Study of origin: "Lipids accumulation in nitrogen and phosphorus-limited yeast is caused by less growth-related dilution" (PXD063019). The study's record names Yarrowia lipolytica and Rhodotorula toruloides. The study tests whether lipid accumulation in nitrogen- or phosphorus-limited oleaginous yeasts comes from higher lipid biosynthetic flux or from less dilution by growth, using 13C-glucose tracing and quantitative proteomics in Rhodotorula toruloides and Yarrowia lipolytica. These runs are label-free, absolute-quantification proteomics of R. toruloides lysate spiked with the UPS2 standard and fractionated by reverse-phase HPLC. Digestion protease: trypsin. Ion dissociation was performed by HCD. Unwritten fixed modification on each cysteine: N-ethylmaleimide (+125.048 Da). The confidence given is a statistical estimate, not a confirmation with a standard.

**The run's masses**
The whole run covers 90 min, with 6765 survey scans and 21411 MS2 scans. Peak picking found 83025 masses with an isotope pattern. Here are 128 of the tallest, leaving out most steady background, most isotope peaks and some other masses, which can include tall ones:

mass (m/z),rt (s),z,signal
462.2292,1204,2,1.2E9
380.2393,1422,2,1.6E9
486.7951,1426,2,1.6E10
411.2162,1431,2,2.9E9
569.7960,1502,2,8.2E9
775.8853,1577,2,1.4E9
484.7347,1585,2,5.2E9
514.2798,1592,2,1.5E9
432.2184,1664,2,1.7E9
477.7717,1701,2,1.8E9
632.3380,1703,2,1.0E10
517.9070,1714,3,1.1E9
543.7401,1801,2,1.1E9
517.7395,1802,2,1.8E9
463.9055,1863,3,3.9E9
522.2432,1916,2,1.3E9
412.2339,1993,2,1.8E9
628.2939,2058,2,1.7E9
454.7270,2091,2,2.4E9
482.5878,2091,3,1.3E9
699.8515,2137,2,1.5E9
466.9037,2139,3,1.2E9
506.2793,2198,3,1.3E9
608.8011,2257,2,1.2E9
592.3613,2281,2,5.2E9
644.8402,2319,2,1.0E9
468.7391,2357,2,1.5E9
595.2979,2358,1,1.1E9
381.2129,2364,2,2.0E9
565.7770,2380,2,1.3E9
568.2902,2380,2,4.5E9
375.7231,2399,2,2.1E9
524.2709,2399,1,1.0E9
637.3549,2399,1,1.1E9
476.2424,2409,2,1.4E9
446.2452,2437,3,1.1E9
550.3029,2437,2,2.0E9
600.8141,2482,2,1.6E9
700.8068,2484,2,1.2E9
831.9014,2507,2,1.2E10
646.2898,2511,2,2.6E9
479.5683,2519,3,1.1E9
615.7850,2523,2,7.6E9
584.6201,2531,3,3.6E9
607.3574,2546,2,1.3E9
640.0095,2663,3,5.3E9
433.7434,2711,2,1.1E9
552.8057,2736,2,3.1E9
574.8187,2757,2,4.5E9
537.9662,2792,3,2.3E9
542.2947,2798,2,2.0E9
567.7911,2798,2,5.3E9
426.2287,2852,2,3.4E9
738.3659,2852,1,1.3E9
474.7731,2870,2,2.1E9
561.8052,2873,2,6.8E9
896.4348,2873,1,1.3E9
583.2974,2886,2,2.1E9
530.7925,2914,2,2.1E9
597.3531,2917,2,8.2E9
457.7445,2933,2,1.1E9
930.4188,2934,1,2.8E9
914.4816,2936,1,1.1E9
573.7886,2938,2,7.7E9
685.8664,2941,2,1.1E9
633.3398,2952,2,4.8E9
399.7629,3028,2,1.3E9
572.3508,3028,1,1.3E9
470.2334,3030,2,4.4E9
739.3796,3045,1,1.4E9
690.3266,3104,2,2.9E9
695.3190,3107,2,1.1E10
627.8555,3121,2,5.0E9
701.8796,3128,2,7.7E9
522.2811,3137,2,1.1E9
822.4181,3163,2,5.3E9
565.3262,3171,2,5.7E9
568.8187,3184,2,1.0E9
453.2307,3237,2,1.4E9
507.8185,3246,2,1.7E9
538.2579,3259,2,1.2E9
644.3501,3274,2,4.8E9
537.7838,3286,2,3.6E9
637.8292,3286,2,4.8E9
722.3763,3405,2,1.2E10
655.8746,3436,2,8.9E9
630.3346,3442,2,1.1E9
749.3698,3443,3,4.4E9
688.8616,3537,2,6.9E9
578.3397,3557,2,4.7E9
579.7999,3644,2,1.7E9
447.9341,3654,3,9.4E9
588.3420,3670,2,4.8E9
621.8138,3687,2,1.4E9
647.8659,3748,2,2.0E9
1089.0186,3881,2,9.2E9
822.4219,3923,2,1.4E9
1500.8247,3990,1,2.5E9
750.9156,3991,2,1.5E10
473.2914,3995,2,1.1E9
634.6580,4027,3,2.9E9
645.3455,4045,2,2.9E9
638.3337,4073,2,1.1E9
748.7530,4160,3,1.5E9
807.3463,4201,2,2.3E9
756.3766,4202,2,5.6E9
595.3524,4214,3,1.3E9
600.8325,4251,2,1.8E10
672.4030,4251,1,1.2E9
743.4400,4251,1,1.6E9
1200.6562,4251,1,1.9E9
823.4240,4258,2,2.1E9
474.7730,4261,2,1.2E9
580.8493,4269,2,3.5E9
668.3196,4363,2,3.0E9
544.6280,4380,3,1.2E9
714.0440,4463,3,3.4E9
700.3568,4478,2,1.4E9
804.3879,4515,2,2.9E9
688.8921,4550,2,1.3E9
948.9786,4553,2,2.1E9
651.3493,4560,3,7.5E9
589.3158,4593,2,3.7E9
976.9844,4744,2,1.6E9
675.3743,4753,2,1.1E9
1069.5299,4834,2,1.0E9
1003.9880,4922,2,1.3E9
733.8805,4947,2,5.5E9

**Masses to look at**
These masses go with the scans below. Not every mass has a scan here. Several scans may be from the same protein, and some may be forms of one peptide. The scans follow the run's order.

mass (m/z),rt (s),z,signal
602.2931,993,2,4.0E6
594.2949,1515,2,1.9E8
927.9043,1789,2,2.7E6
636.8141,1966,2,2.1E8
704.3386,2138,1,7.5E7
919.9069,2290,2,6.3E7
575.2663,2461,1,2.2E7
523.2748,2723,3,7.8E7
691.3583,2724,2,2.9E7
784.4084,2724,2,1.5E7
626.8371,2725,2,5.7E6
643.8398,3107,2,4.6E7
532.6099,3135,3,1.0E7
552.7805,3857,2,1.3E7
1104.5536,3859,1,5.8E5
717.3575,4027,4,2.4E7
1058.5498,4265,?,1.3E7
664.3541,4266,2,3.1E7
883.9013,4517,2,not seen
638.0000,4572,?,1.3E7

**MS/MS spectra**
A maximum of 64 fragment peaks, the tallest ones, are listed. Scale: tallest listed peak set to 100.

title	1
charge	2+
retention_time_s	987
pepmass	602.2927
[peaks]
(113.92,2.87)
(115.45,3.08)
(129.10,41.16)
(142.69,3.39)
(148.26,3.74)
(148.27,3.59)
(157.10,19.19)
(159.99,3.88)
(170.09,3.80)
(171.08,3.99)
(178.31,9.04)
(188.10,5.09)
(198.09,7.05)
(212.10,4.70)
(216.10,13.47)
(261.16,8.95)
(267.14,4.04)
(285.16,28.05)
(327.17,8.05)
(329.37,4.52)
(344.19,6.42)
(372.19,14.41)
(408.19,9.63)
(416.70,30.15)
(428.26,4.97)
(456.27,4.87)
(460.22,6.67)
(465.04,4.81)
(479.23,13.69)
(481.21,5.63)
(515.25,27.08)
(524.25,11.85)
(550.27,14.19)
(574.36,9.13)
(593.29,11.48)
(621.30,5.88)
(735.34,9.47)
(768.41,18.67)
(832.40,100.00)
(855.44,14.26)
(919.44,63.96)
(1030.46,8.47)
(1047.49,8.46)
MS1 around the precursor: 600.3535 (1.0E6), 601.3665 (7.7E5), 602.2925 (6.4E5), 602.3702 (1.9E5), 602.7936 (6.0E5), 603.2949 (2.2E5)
First choice: GVQSPNAAAM(+15.99)GGK
P(correct): 0.99
What each peak is:
261.16,y3
408.19,y4
479.23,y5
550.27,y6
621.30,y7
735.34,y8
832.40,y9
416.70,y9(2+)
919.44,y10
460.22,y10(2+)
1047.49,y11
524.25,y11(2+)
157.10,b2
285.16,b3
372.19,b4
768.41,y9-CH4SO
855.44,y10-CH4SO
1030.46,y11-NH3
515.25,y11-H2O(2+)
267.14,b3-H2O
129.10,a2
344.19,a4
593.29,prec-H2O(2+)
198.09,int. QS-H2O
212.10,int. PN
216.10,int. QS

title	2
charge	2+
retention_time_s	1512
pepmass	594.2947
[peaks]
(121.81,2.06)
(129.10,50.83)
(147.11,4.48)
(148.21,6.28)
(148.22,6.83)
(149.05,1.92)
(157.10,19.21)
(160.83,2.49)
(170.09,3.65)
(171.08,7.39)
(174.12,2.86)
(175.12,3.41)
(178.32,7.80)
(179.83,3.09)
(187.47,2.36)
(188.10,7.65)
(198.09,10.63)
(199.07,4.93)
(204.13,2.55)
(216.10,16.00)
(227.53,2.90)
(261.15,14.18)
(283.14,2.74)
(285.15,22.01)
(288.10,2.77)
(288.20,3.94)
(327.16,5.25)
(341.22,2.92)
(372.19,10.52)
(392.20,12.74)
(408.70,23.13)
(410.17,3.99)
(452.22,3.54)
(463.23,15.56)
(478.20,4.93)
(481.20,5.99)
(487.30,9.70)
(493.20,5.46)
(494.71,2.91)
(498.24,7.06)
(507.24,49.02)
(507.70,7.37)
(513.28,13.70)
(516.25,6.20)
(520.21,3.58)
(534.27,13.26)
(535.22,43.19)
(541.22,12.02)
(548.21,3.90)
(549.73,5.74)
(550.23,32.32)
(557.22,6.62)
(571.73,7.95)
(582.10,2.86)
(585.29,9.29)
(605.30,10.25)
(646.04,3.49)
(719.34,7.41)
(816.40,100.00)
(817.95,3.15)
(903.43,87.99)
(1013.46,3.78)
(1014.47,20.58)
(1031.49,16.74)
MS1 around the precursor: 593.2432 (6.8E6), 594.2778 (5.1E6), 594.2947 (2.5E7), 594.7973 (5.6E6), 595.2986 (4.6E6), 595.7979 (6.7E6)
Compared with scan 1, this peptide measures about 16.00 Da lighter. Shared peaks include scan 1's b2, b3, b4 and y3. Shifted by that mass: scan 1's y4 to 392.20, y5 to 463.23, y6 to 534.27, y7 to 605.30, y8 to 719.34.
First choice: GVQSPNAAAMGGK
P(correct): 0.99
What each peak is:
147.11,y1
204.13,y2
261.15,y3
392.20,y4
463.23,y5
534.27,y6
605.30,y7
719.34,y8
816.40,y9
408.70,y9(2+)
903.43,y10
452.22,y10(2+)
1031.49,y11
516.25,y11(2+)
157.10,b2
285.15,b3
372.19,b4
1014.47,y11-NH3
507.24,y11-H2O(2+)
129.10,a2
585.29,prec-H2O(2+)
188.10,int. QS-CO
198.09,int. QS-H2O
216.10,int. QS
283.14,int. PNA

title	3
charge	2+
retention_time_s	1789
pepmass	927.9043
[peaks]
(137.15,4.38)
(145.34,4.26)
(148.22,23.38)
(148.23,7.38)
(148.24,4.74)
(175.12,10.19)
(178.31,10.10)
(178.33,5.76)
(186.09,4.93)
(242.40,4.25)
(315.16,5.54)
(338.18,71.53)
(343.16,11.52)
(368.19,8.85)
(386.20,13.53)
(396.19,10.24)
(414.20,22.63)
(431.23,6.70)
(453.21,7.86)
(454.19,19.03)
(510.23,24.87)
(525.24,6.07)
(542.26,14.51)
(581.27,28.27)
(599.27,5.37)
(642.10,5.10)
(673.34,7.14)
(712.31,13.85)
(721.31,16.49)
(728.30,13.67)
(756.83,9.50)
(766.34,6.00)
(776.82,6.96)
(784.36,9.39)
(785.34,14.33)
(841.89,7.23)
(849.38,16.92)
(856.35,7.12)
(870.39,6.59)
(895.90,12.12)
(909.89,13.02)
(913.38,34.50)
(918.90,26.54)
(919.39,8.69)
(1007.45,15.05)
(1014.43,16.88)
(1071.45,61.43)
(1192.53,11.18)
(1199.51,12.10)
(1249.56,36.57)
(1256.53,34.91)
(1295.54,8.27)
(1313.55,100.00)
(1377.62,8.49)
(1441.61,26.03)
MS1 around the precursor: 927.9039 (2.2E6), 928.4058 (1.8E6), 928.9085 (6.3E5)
First choice: N(+0.98)GLGAQGGQGTGQM(+15.99)AGDYR
P(correct): 0.98
What each peak is:
175.12,y1
338.18,y2
453.21,y3
510.23,y4
581.27,y5
728.30,y6
913.38,y8
1014.43,y9
1071.45,y10
1199.51,y11
1256.53,y12
1313.55,y13
1441.61,y14
721.31,y14(2+)
756.83,y15(2+)
785.34,y16(2+)
870.39,y18(2+)
343.16,b4
414.20,b5
542.26,b6
599.27,b7
784.36,b9
849.38,y8-CH4SO
1007.45,y10-CH4SO
1192.53,y12-CH4SO
1249.56,y13-CH4SO
1295.54,y13-H2O
1377.62,y14-CH4SO
712.31,y14-H2O(2+)
776.82,y16-NH3(2+)
396.19,b5-H2O
766.34,b9-H2O
315.16,a4
386.20,a5
895.90,prec-CH4SO(2+)
918.90,prec-H2O(2+)
919.39,prec-NH3(2+)
186.09,int. QG

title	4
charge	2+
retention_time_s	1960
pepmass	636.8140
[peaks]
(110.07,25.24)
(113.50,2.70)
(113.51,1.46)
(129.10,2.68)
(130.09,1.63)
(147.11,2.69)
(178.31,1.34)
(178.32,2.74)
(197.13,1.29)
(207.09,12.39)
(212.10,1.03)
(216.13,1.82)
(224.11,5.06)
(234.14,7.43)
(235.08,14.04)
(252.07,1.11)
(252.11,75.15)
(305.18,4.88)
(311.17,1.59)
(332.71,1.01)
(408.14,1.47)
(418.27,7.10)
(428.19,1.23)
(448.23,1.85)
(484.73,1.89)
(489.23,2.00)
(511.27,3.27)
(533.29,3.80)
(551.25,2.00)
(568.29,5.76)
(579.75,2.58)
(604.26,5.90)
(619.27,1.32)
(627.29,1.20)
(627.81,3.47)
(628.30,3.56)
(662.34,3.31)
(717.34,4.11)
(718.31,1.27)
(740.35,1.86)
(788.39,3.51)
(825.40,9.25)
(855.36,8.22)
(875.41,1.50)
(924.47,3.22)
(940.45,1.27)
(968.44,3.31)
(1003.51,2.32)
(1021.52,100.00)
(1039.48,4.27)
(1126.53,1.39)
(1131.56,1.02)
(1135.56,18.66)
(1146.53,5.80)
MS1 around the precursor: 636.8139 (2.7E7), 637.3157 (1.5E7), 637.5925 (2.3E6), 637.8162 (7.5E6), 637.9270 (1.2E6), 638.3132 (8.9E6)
First choice: HNPVYEDIASK
P(correct): 0.99
What each peak is:
147.11,y1
234.14,y2
305.18,y3
418.27,y4
533.29,y5
662.34,y6
825.40,y7
924.47,y8
1021.52,y9
511.27,y9(2+)
1135.56,y10
568.29,y10(2+)
252.11,b2
448.23,b4
855.36,b7
428.19,b7(2+)
968.44,b8
484.73,b8(2+)
1039.48,b9
129.10,y1-H2O
130.09,y1-NH3
216.13,y2-H2O
1003.51,y9-H2O
235.08,b2-NH3
224.11,a2
940.45,a8
627.81,prec-H2O(2+)
628.30,prec-NH3(2+)
197.13,int. PV
212.10,int. NP
408.14,int. YED
489.23,int. PVYE
604.26,int. PVYED
717.34,int. PVYEDI
110.07,H immonium

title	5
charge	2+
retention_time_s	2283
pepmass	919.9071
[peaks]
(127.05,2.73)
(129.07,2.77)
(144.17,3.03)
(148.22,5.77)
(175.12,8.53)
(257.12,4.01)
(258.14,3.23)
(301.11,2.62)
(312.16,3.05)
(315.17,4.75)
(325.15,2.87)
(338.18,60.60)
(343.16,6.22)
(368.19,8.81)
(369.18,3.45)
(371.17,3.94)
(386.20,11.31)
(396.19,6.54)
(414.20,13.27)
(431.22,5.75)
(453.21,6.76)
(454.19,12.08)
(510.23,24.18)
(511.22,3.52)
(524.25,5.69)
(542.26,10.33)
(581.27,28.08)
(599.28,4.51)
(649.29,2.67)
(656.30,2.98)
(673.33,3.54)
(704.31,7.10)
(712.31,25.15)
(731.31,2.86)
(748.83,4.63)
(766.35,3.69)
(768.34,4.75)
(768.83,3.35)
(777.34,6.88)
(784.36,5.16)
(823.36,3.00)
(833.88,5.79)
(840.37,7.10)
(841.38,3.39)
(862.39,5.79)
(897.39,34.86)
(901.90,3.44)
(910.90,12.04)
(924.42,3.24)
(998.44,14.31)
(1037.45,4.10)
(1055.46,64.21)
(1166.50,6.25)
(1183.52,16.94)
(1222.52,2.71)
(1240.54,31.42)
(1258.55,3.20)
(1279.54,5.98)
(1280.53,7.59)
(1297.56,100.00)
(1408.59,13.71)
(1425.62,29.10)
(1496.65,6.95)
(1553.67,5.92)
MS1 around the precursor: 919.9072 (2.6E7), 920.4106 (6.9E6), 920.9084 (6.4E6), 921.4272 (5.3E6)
Compared with scan 3, this peptide measures about 15.99 Da lighter. The peaks in common include that scan's b6, b7, b9, y1, y2, y3, y4 and y5. Moved by the same mass: that scan's y6 to 712.31, y8 to 897.39, y9 to 998.44, y10 to 1055.46, y11 to 1183.52.
First choice: N(+0.98)GLGAQGGQGTGQMAGDYR
P(correct): 0.99
What each peak is:
175.12,y1
338.18,y2
453.21,y3
510.23,y4
581.27,y5
712.31,y6
840.37,y7
897.39,y8
998.44,y9
1055.46,y10
1183.52,y11
1240.54,y12
1297.56,y13
649.29,y13(2+)
1425.62,y14
1496.65,y15
748.83,y15(2+)
1553.67,y16
777.34,y16(2+)
833.88,y17(2+)
862.39,y18(2+)
343.16,b4
414.20,b5
542.26,b6
599.28,b7
656.30,b8
784.36,b9
841.38,b10
1258.55,b14
1037.45,y10-H2O
1166.50,y11-NH3
1222.52,y12-H2O
1279.54,y13-H2O
1280.53,y13-NH3
1408.59,y14-NH3
704.31,y14-H2O(2+)
768.34,y16-H2O(2+)
768.83,y16-NH3(2+)
325.15,b4-H2O
396.19,b5-H2O
524.25,b6-H2O
766.35,b9-H2O
924.42,b11-H2O
258.14,a3
315.17,a4
386.20,a5
910.90,prec-H2O(2+)
129.07,int. GA
257.12,int. GAQ
371.17,int. QGGQ

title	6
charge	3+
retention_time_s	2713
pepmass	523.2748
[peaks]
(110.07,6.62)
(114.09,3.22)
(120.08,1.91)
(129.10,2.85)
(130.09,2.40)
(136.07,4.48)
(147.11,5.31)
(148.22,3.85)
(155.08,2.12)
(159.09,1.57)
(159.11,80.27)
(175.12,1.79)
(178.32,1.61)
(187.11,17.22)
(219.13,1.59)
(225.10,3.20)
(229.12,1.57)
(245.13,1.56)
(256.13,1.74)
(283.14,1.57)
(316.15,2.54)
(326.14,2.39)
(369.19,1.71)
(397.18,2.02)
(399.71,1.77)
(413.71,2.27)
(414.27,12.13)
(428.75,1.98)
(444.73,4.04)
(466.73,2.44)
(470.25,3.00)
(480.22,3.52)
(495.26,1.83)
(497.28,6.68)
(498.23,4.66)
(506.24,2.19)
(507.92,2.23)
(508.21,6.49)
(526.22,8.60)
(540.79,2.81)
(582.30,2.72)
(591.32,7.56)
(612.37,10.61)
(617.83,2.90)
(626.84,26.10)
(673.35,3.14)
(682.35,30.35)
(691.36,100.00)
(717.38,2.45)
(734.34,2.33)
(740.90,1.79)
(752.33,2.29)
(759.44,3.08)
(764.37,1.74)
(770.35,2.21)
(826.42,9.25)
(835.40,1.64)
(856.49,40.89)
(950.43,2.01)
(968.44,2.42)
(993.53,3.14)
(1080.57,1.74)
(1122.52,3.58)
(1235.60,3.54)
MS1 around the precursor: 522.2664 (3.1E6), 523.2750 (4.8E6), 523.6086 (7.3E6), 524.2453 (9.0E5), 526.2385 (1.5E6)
First choice: SVEATSHPFPTPGIK
P(correct): 0.99
What each peak is:
147.11,y1
159.11,y3(2+)
414.27,y4
612.37,y6
759.44,y7
856.49,y8
428.75,y8(2+)
497.28,y9(2+)
1080.57,y10
540.79,y10(2+)
591.32,y11(2+)
626.84,y12(2+)
691.36,y13(2+)
740.90,y14(2+)
187.11,b2
316.15,b3
129.10,y1-H2O
130.09,y1-NH3
617.83,y12-H2O(2+)
682.35,y13-H2O(2+)
155.08,int. PG
225.10,int. SH
229.12,int. VE
245.13,int. PF
256.13,int. TPG
326.14,int. TSH
397.18,int. ATSH
110.07,H immonium
120.08,F immonium

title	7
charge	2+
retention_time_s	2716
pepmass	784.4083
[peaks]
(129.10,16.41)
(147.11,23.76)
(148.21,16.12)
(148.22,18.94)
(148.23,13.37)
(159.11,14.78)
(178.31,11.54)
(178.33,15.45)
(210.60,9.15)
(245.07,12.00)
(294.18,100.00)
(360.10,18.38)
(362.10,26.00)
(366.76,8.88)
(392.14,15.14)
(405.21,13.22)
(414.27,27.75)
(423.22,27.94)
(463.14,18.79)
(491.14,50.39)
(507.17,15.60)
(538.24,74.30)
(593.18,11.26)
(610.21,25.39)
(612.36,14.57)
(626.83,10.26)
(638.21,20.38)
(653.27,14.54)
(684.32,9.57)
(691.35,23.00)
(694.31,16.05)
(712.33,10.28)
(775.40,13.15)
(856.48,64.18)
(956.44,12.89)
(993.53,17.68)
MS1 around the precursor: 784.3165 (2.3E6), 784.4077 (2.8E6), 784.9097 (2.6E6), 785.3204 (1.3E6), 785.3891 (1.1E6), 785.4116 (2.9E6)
The same neutral mass as scan 6, in a different charge state and at about the same time. Shared peaks include scan 6's y1, y4, y6, y8, y12(2+) and y13(2+).
First choice: SVEATSHPFPTPGIK
P(correct): 0.90
What each peak is:
147.11,y1
414.27,y4
612.36,y6
856.48,y8
993.53,y9
626.83,y12(2+)
691.35,y13(2+)
956.44,b9
129.10,y1-H2O
694.31,b7-H2O
159.11,a2
775.40,prec-H2O(2+)

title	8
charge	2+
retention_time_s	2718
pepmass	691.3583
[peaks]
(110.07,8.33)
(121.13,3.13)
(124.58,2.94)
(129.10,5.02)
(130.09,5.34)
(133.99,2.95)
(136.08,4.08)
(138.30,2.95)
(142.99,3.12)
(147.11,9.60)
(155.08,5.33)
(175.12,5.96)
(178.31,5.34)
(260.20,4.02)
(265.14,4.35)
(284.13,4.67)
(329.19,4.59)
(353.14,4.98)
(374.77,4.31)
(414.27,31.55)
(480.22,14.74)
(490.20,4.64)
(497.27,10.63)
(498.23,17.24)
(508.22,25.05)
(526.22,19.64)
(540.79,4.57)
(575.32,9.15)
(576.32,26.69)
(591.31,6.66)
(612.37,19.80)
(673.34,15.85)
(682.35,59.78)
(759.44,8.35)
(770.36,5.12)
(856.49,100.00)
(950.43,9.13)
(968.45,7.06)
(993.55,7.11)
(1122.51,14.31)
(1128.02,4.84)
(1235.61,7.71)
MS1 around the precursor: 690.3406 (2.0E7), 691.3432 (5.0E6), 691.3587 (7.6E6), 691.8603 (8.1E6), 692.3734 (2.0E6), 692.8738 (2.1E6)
Against scan 7, the neutral mass is about 186.10 Da lighter. The two peak together, so the shorter may have broken off the longer in the ion source. Shared peaks include that scan's y1, y4, y6, y8 and y9.
First choice: EATSHPFPTPGIK
P(correct): 0.99
What each peak is:
147.11,y1
260.20,y2
414.27,y4
612.37,y6
759.44,y7
856.49,y8
993.55,y9
497.27,y9(2+)
540.79,y10(2+)
591.31,y11(2+)
526.22,b5
770.36,b7
968.45,b9
1122.51,b11
1235.61,b12
129.10,y1-H2O
130.09,y1-NH3
284.13,b3-H2O
508.22,b5-H2O
950.43,b9-H2O
498.23,a5
682.35,prec-H2O(2+)
155.08,int. PG
110.07,H immonium

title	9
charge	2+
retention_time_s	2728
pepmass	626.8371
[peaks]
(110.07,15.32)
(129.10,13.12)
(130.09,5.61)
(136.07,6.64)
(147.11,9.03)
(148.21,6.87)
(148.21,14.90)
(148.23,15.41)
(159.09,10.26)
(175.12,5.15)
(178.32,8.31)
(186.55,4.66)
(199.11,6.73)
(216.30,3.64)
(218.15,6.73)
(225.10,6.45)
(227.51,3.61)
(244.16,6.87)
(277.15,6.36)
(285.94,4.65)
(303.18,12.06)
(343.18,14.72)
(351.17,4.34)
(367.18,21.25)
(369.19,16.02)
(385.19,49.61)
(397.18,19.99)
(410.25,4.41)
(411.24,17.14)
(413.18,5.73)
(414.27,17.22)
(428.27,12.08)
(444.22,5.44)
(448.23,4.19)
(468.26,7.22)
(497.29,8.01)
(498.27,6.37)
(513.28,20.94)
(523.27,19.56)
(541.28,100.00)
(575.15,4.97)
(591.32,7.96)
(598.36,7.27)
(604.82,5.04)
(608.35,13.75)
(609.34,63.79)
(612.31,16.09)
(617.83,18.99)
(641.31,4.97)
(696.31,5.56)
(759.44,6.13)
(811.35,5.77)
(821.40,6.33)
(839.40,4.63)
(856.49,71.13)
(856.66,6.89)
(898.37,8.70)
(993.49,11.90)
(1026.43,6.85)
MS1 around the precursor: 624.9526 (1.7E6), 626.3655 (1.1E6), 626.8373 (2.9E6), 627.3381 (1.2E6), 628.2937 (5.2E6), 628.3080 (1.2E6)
Relative to scan 8, this peptide measures about 129.04 Da lighter. The two peak together, so the shorter may have broken off the longer in the ion source. The peaks in common include that scan's y1, y4, y7, y8, y9(2+) and y11(2+). Moved by the same mass: that scan's b5 to 397.18 (b4 here), b7 to 641.31 (b6 here), b9 to 839.40 (b8 here), b11 to 993.49 (b10 here).
First choice: ATSHPFPTPGIK
P(correct): 0.99
What each peak is:
147.11,y1
414.27,y4
759.44,y7
856.49,y8
497.29,y9(2+)
591.32,y11(2+)
397.18,b4
641.31,b6
839.40,b8
993.49,b10
129.10,y1-H2O
130.09,y1-NH3
821.40,b8-H2O
369.19,a4
617.83,prec-H2O(2+)
110.07,H immonium

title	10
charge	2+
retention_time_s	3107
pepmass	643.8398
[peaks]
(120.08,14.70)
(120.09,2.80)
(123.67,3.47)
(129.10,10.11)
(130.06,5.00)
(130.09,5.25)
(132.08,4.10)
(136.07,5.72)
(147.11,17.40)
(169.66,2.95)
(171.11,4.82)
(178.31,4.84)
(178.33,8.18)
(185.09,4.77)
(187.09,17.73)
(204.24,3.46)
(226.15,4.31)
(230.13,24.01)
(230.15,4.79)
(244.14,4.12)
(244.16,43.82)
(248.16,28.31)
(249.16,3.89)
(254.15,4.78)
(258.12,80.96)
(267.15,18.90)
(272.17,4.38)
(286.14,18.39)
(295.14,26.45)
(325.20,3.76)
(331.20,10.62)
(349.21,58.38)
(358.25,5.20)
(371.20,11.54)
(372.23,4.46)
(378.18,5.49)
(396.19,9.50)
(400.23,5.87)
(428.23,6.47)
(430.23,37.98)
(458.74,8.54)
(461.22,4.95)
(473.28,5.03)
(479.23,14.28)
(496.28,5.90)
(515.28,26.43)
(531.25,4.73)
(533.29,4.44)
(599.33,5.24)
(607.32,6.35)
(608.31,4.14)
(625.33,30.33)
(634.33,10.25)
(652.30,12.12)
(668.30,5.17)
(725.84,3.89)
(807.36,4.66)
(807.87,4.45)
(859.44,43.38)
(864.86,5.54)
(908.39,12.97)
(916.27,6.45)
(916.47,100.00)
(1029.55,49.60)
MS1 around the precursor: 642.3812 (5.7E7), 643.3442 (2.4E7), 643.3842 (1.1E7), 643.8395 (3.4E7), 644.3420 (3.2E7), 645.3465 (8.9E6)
First choice: AWLGPQTSDAIK
P(correct): 0.99
What each peak is:
147.11,y1
533.29,y5
634.33,y6
859.44,y8
430.23,y8(2+)
916.47,y9
458.74,y9(2+)
1029.55,y10
515.28,y10(2+)
608.31,y11(2+)
258.12,b2
371.20,b3
428.23,b4
129.10,y1-H2O
130.09,y1-NH3
230.13,a2
171.11,int. LG

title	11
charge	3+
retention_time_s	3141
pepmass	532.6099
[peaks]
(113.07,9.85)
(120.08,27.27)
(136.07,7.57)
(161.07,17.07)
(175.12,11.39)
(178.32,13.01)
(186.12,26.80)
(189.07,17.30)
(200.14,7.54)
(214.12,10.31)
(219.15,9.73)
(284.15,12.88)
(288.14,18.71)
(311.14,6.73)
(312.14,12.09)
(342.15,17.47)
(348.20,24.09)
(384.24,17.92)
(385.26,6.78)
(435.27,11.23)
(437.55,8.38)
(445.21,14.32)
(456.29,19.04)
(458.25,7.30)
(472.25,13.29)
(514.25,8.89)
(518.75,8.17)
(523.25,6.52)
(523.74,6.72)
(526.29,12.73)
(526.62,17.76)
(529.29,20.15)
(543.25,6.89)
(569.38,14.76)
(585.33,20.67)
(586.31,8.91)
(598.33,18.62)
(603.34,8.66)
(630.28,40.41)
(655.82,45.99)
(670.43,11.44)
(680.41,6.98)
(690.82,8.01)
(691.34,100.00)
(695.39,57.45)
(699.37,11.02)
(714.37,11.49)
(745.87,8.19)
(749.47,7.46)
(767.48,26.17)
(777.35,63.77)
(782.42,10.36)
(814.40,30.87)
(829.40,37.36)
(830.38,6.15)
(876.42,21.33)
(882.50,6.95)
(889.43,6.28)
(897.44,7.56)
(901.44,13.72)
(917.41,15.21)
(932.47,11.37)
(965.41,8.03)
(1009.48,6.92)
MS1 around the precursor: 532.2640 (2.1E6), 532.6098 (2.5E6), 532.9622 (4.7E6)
First choice: RVESLNDSPYFIR
P(correct): 0.99
What each peak is:
175.12,y1
435.27,y3
598.33,y4
695.39,y5
348.20,y5(2+)
782.42,y6
897.44,y7
472.25,b4
585.33,b5
699.37,b6
814.40,b7
901.44,b8
120.08,b2-NH3(2+)
136.07,Y immonium

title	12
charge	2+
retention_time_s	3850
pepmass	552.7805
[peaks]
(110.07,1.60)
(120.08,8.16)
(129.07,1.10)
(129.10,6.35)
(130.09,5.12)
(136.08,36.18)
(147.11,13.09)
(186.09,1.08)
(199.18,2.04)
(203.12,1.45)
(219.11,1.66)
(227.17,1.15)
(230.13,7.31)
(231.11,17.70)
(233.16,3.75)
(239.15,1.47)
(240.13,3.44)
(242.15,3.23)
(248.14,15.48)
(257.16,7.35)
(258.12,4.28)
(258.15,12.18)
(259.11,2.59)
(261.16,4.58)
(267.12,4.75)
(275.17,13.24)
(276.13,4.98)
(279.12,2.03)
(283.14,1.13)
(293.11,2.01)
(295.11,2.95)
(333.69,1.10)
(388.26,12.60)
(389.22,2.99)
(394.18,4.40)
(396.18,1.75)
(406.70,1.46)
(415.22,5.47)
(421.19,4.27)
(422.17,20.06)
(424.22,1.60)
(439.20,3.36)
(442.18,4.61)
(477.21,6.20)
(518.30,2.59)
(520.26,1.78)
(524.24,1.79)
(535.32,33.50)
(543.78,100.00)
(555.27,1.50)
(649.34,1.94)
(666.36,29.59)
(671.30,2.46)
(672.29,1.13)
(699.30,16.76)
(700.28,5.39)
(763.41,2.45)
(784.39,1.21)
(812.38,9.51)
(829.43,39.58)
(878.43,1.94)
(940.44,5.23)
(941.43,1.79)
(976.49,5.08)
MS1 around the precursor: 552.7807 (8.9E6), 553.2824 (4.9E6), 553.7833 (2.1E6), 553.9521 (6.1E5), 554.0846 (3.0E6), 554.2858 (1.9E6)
First choice: QFYMFIQK
P(correct): 0.99
What each peak is:
147.11,y1
275.17,y2
388.26,y3
535.32,y4
666.36,y5
333.69,y5(2+)
829.43,y6
415.22,y6(2+)
976.49,y7
276.13,b2
439.20,b3
129.10,y1-H2O
130.09,y1-NH3
257.16,y2-H2O
258.15,y2-NH3
518.30,y4-NH3
649.34,y5-NH3
406.70,y6-NH3(2+)
258.12,b2-H2O
259.11,b2-NH3
421.19,b3-H2O
422.17,b3-NH3
699.30,b5-H2O
700.28,b5-NH3
812.38,b6-H2O
940.44,b7-H2O
941.43,b7-NH3
248.14,a2
543.78,prec-H2O(2+)
233.16,int. FI-CO
242.15,int. IQ
261.16,int. FI
267.12,int. YM-CO
279.12,int. MF
295.11,int. YM
389.22,int. FIQ
442.18,int. FYM
520.26,int. MFIQ
555.27,int. YMFI
120.08,F immonium
136.08,Y immonium

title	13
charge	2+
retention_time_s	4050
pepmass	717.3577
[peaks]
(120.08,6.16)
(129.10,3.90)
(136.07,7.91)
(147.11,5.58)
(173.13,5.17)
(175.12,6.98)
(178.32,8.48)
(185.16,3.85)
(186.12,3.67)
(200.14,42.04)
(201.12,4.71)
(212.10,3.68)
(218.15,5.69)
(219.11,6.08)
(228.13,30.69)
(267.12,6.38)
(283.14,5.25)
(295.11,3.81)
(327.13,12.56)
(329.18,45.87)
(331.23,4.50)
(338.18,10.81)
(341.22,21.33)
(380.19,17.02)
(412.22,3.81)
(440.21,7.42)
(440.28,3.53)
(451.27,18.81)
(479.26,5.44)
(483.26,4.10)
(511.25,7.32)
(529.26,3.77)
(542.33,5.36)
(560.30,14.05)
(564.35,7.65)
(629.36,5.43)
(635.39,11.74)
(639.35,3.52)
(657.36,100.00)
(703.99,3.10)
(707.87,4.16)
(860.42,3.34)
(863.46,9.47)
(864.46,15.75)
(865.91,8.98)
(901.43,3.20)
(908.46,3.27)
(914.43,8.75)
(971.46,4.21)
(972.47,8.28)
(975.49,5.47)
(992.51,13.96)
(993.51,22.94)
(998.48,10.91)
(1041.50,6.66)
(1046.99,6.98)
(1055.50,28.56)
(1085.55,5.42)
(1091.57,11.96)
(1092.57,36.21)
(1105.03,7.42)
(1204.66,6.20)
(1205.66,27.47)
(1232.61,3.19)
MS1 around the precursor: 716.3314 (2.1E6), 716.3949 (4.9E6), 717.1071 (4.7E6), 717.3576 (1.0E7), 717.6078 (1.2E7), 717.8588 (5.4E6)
First choice: unidentified

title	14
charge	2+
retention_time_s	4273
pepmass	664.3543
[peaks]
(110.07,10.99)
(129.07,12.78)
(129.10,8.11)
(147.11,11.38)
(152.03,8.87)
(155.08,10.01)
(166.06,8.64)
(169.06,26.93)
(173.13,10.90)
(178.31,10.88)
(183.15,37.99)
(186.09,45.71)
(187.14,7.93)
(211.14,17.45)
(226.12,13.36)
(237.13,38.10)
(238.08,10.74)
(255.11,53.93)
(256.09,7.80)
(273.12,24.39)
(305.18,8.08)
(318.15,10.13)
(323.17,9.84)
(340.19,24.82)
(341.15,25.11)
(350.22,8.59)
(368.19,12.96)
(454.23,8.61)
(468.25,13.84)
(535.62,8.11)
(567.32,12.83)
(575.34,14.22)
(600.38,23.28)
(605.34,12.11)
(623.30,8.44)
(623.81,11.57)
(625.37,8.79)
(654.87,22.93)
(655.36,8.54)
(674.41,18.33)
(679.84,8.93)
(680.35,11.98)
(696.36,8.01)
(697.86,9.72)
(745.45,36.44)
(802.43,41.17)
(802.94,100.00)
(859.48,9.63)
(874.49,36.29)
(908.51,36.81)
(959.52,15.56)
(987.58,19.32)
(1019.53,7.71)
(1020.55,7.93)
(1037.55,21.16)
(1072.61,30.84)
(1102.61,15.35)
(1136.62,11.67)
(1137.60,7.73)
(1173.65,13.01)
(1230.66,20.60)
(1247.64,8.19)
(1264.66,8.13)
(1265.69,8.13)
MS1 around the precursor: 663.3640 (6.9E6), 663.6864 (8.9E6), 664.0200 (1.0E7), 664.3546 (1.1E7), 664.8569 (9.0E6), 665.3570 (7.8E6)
First choice: PGADLEAVAMVVR
P(correct): 0.99
What each peak is:
575.34,y5
674.41,y6
745.45,y7
874.49,y8
987.58,y9
1102.61,y10
1173.65,y11
1230.66,y12
155.08,b2
226.12,b3
341.15,b4
454.23,b5
655.36,prec-H2O(2+)

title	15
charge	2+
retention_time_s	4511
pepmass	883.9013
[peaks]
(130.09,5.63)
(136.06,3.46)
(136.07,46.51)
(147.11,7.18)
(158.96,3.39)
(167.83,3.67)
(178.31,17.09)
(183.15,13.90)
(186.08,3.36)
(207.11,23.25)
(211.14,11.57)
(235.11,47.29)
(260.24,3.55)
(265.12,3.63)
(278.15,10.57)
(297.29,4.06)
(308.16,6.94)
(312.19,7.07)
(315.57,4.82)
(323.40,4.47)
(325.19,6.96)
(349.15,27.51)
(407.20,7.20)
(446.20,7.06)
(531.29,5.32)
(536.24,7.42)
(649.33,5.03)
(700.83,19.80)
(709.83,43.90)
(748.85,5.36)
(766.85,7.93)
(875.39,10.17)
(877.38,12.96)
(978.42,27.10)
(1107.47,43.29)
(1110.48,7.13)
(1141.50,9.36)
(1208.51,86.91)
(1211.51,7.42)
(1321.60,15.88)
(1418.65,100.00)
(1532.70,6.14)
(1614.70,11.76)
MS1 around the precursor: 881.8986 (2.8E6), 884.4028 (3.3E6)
First choice: YANPLTETCLEEMK
P(correct): 0.99
What each peak is:
147.11,y1
278.15,y2
407.20,y3
536.24,y4
877.38,y6
978.42,y7
1107.47,y8
1208.51,y9
1321.60,y10
1418.65,y11
709.83,y11(2+)
1532.70,y12
766.85,y12(2+)
235.11,b2
349.15,b3
446.20,b4
130.09,y1-NH3
700.83,y11-H2O(2+)
207.11,a2
875.39,prec-NH3(2+)
183.15,int. PL-CO
211.14,int. PL
312.19,int. PLT
325.19,int. NPL
136.07,Y immonium

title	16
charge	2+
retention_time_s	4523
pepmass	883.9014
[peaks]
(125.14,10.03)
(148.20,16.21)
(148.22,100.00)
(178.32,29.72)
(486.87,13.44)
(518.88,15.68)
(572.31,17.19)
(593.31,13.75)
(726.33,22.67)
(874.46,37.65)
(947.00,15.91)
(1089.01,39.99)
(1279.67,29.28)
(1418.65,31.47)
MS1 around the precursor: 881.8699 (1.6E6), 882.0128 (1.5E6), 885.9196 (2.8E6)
First choice: YANPLTETCLEEMK
P(correct): 0.60
Next best: something unlisted, 0.40
What each peak is:
1418.65,y11

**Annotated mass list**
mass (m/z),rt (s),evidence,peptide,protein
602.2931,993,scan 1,GVQSPNAAAM(+15.99)GGK,non-specific serine/threonine protein kinase (A0A0K3CEC0)
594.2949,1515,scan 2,GVQSPNAAAMGGK,non-specific serine/threonine protein kinase (A0A0K3CEC0)
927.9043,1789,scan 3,N(+0.98)GLGAQGGQGTGQM(+15.99)AGDYR,non-specific serine/threonine protein kinase (A0A0K3CEC0)
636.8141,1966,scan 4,HNPVYEDIASK,Uncharacterized protein (A0A2T0A142)
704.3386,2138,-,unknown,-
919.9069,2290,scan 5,N(+0.98)GLGAQGGQGTGQMAGDYR,non-specific serine/threonine protein kinase (A0A0K3CEC0)
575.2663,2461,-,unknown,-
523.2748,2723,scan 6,SVEATSHPFPTPGIK,Uncharacterized protein (A0A2T0A142)
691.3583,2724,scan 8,EATSHPFPTPGIK,Uncharacterized protein (A0A2T0A142)
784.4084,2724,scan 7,SVEATSHPFPTPGIK,Uncharacterized protein (A0A2T0A142)
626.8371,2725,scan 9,ATSHPFPTPGIK,Uncharacterized protein (A0A2T0A142)
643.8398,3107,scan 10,AWLGPQTSDAIK,Cation-transporting ATPase (A0A2T0A679)
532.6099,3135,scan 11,RVESLNDSPYFIR,Cation-transporting ATPase (A0A2T0A679)
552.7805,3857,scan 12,QFYMFIQK,Uncharacterized protein (A0A2T0A142)
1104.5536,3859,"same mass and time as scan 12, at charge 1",QFYMFIQK,Uncharacterized protein (A0A2T0A142)
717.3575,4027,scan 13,unknown,-
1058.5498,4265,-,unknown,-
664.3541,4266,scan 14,PGADLEAVAMVVR,Cation-transporting ATPase (A0A2T0A679)
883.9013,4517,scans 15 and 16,YANPLTETCLEEMK,Cation-transporting ATPase (A0A2T0A679)
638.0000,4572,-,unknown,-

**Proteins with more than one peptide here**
- Scans 1, 2, 3 and 5: 2 peptides of non-specific serine/threonine protein kinase (FGENESH: predicted gene_7.315, A0A0K3CEC0). These scans cover residues 410-422 and 470-488 of its 514 residues.
- Scans 4, 6, 7, 8, 9 and 12: 5 peptides of Uncharacterized protein (AAT19DRAFT_9835, A0A2T0A142). These scans cover residues 245-259, 711-718 and 916-926 of its 1269 residues.
- Scans 10, 11, 14 and 15: 4 peptides of Cation-transporting ATPase (AAT19DRAFT_16275, A0A2T0A679). These scans cover residues 650-662, 1568-1581, 1718-1729 and 1775-1787 of its 1839 residues. Scan 16 may belong here too.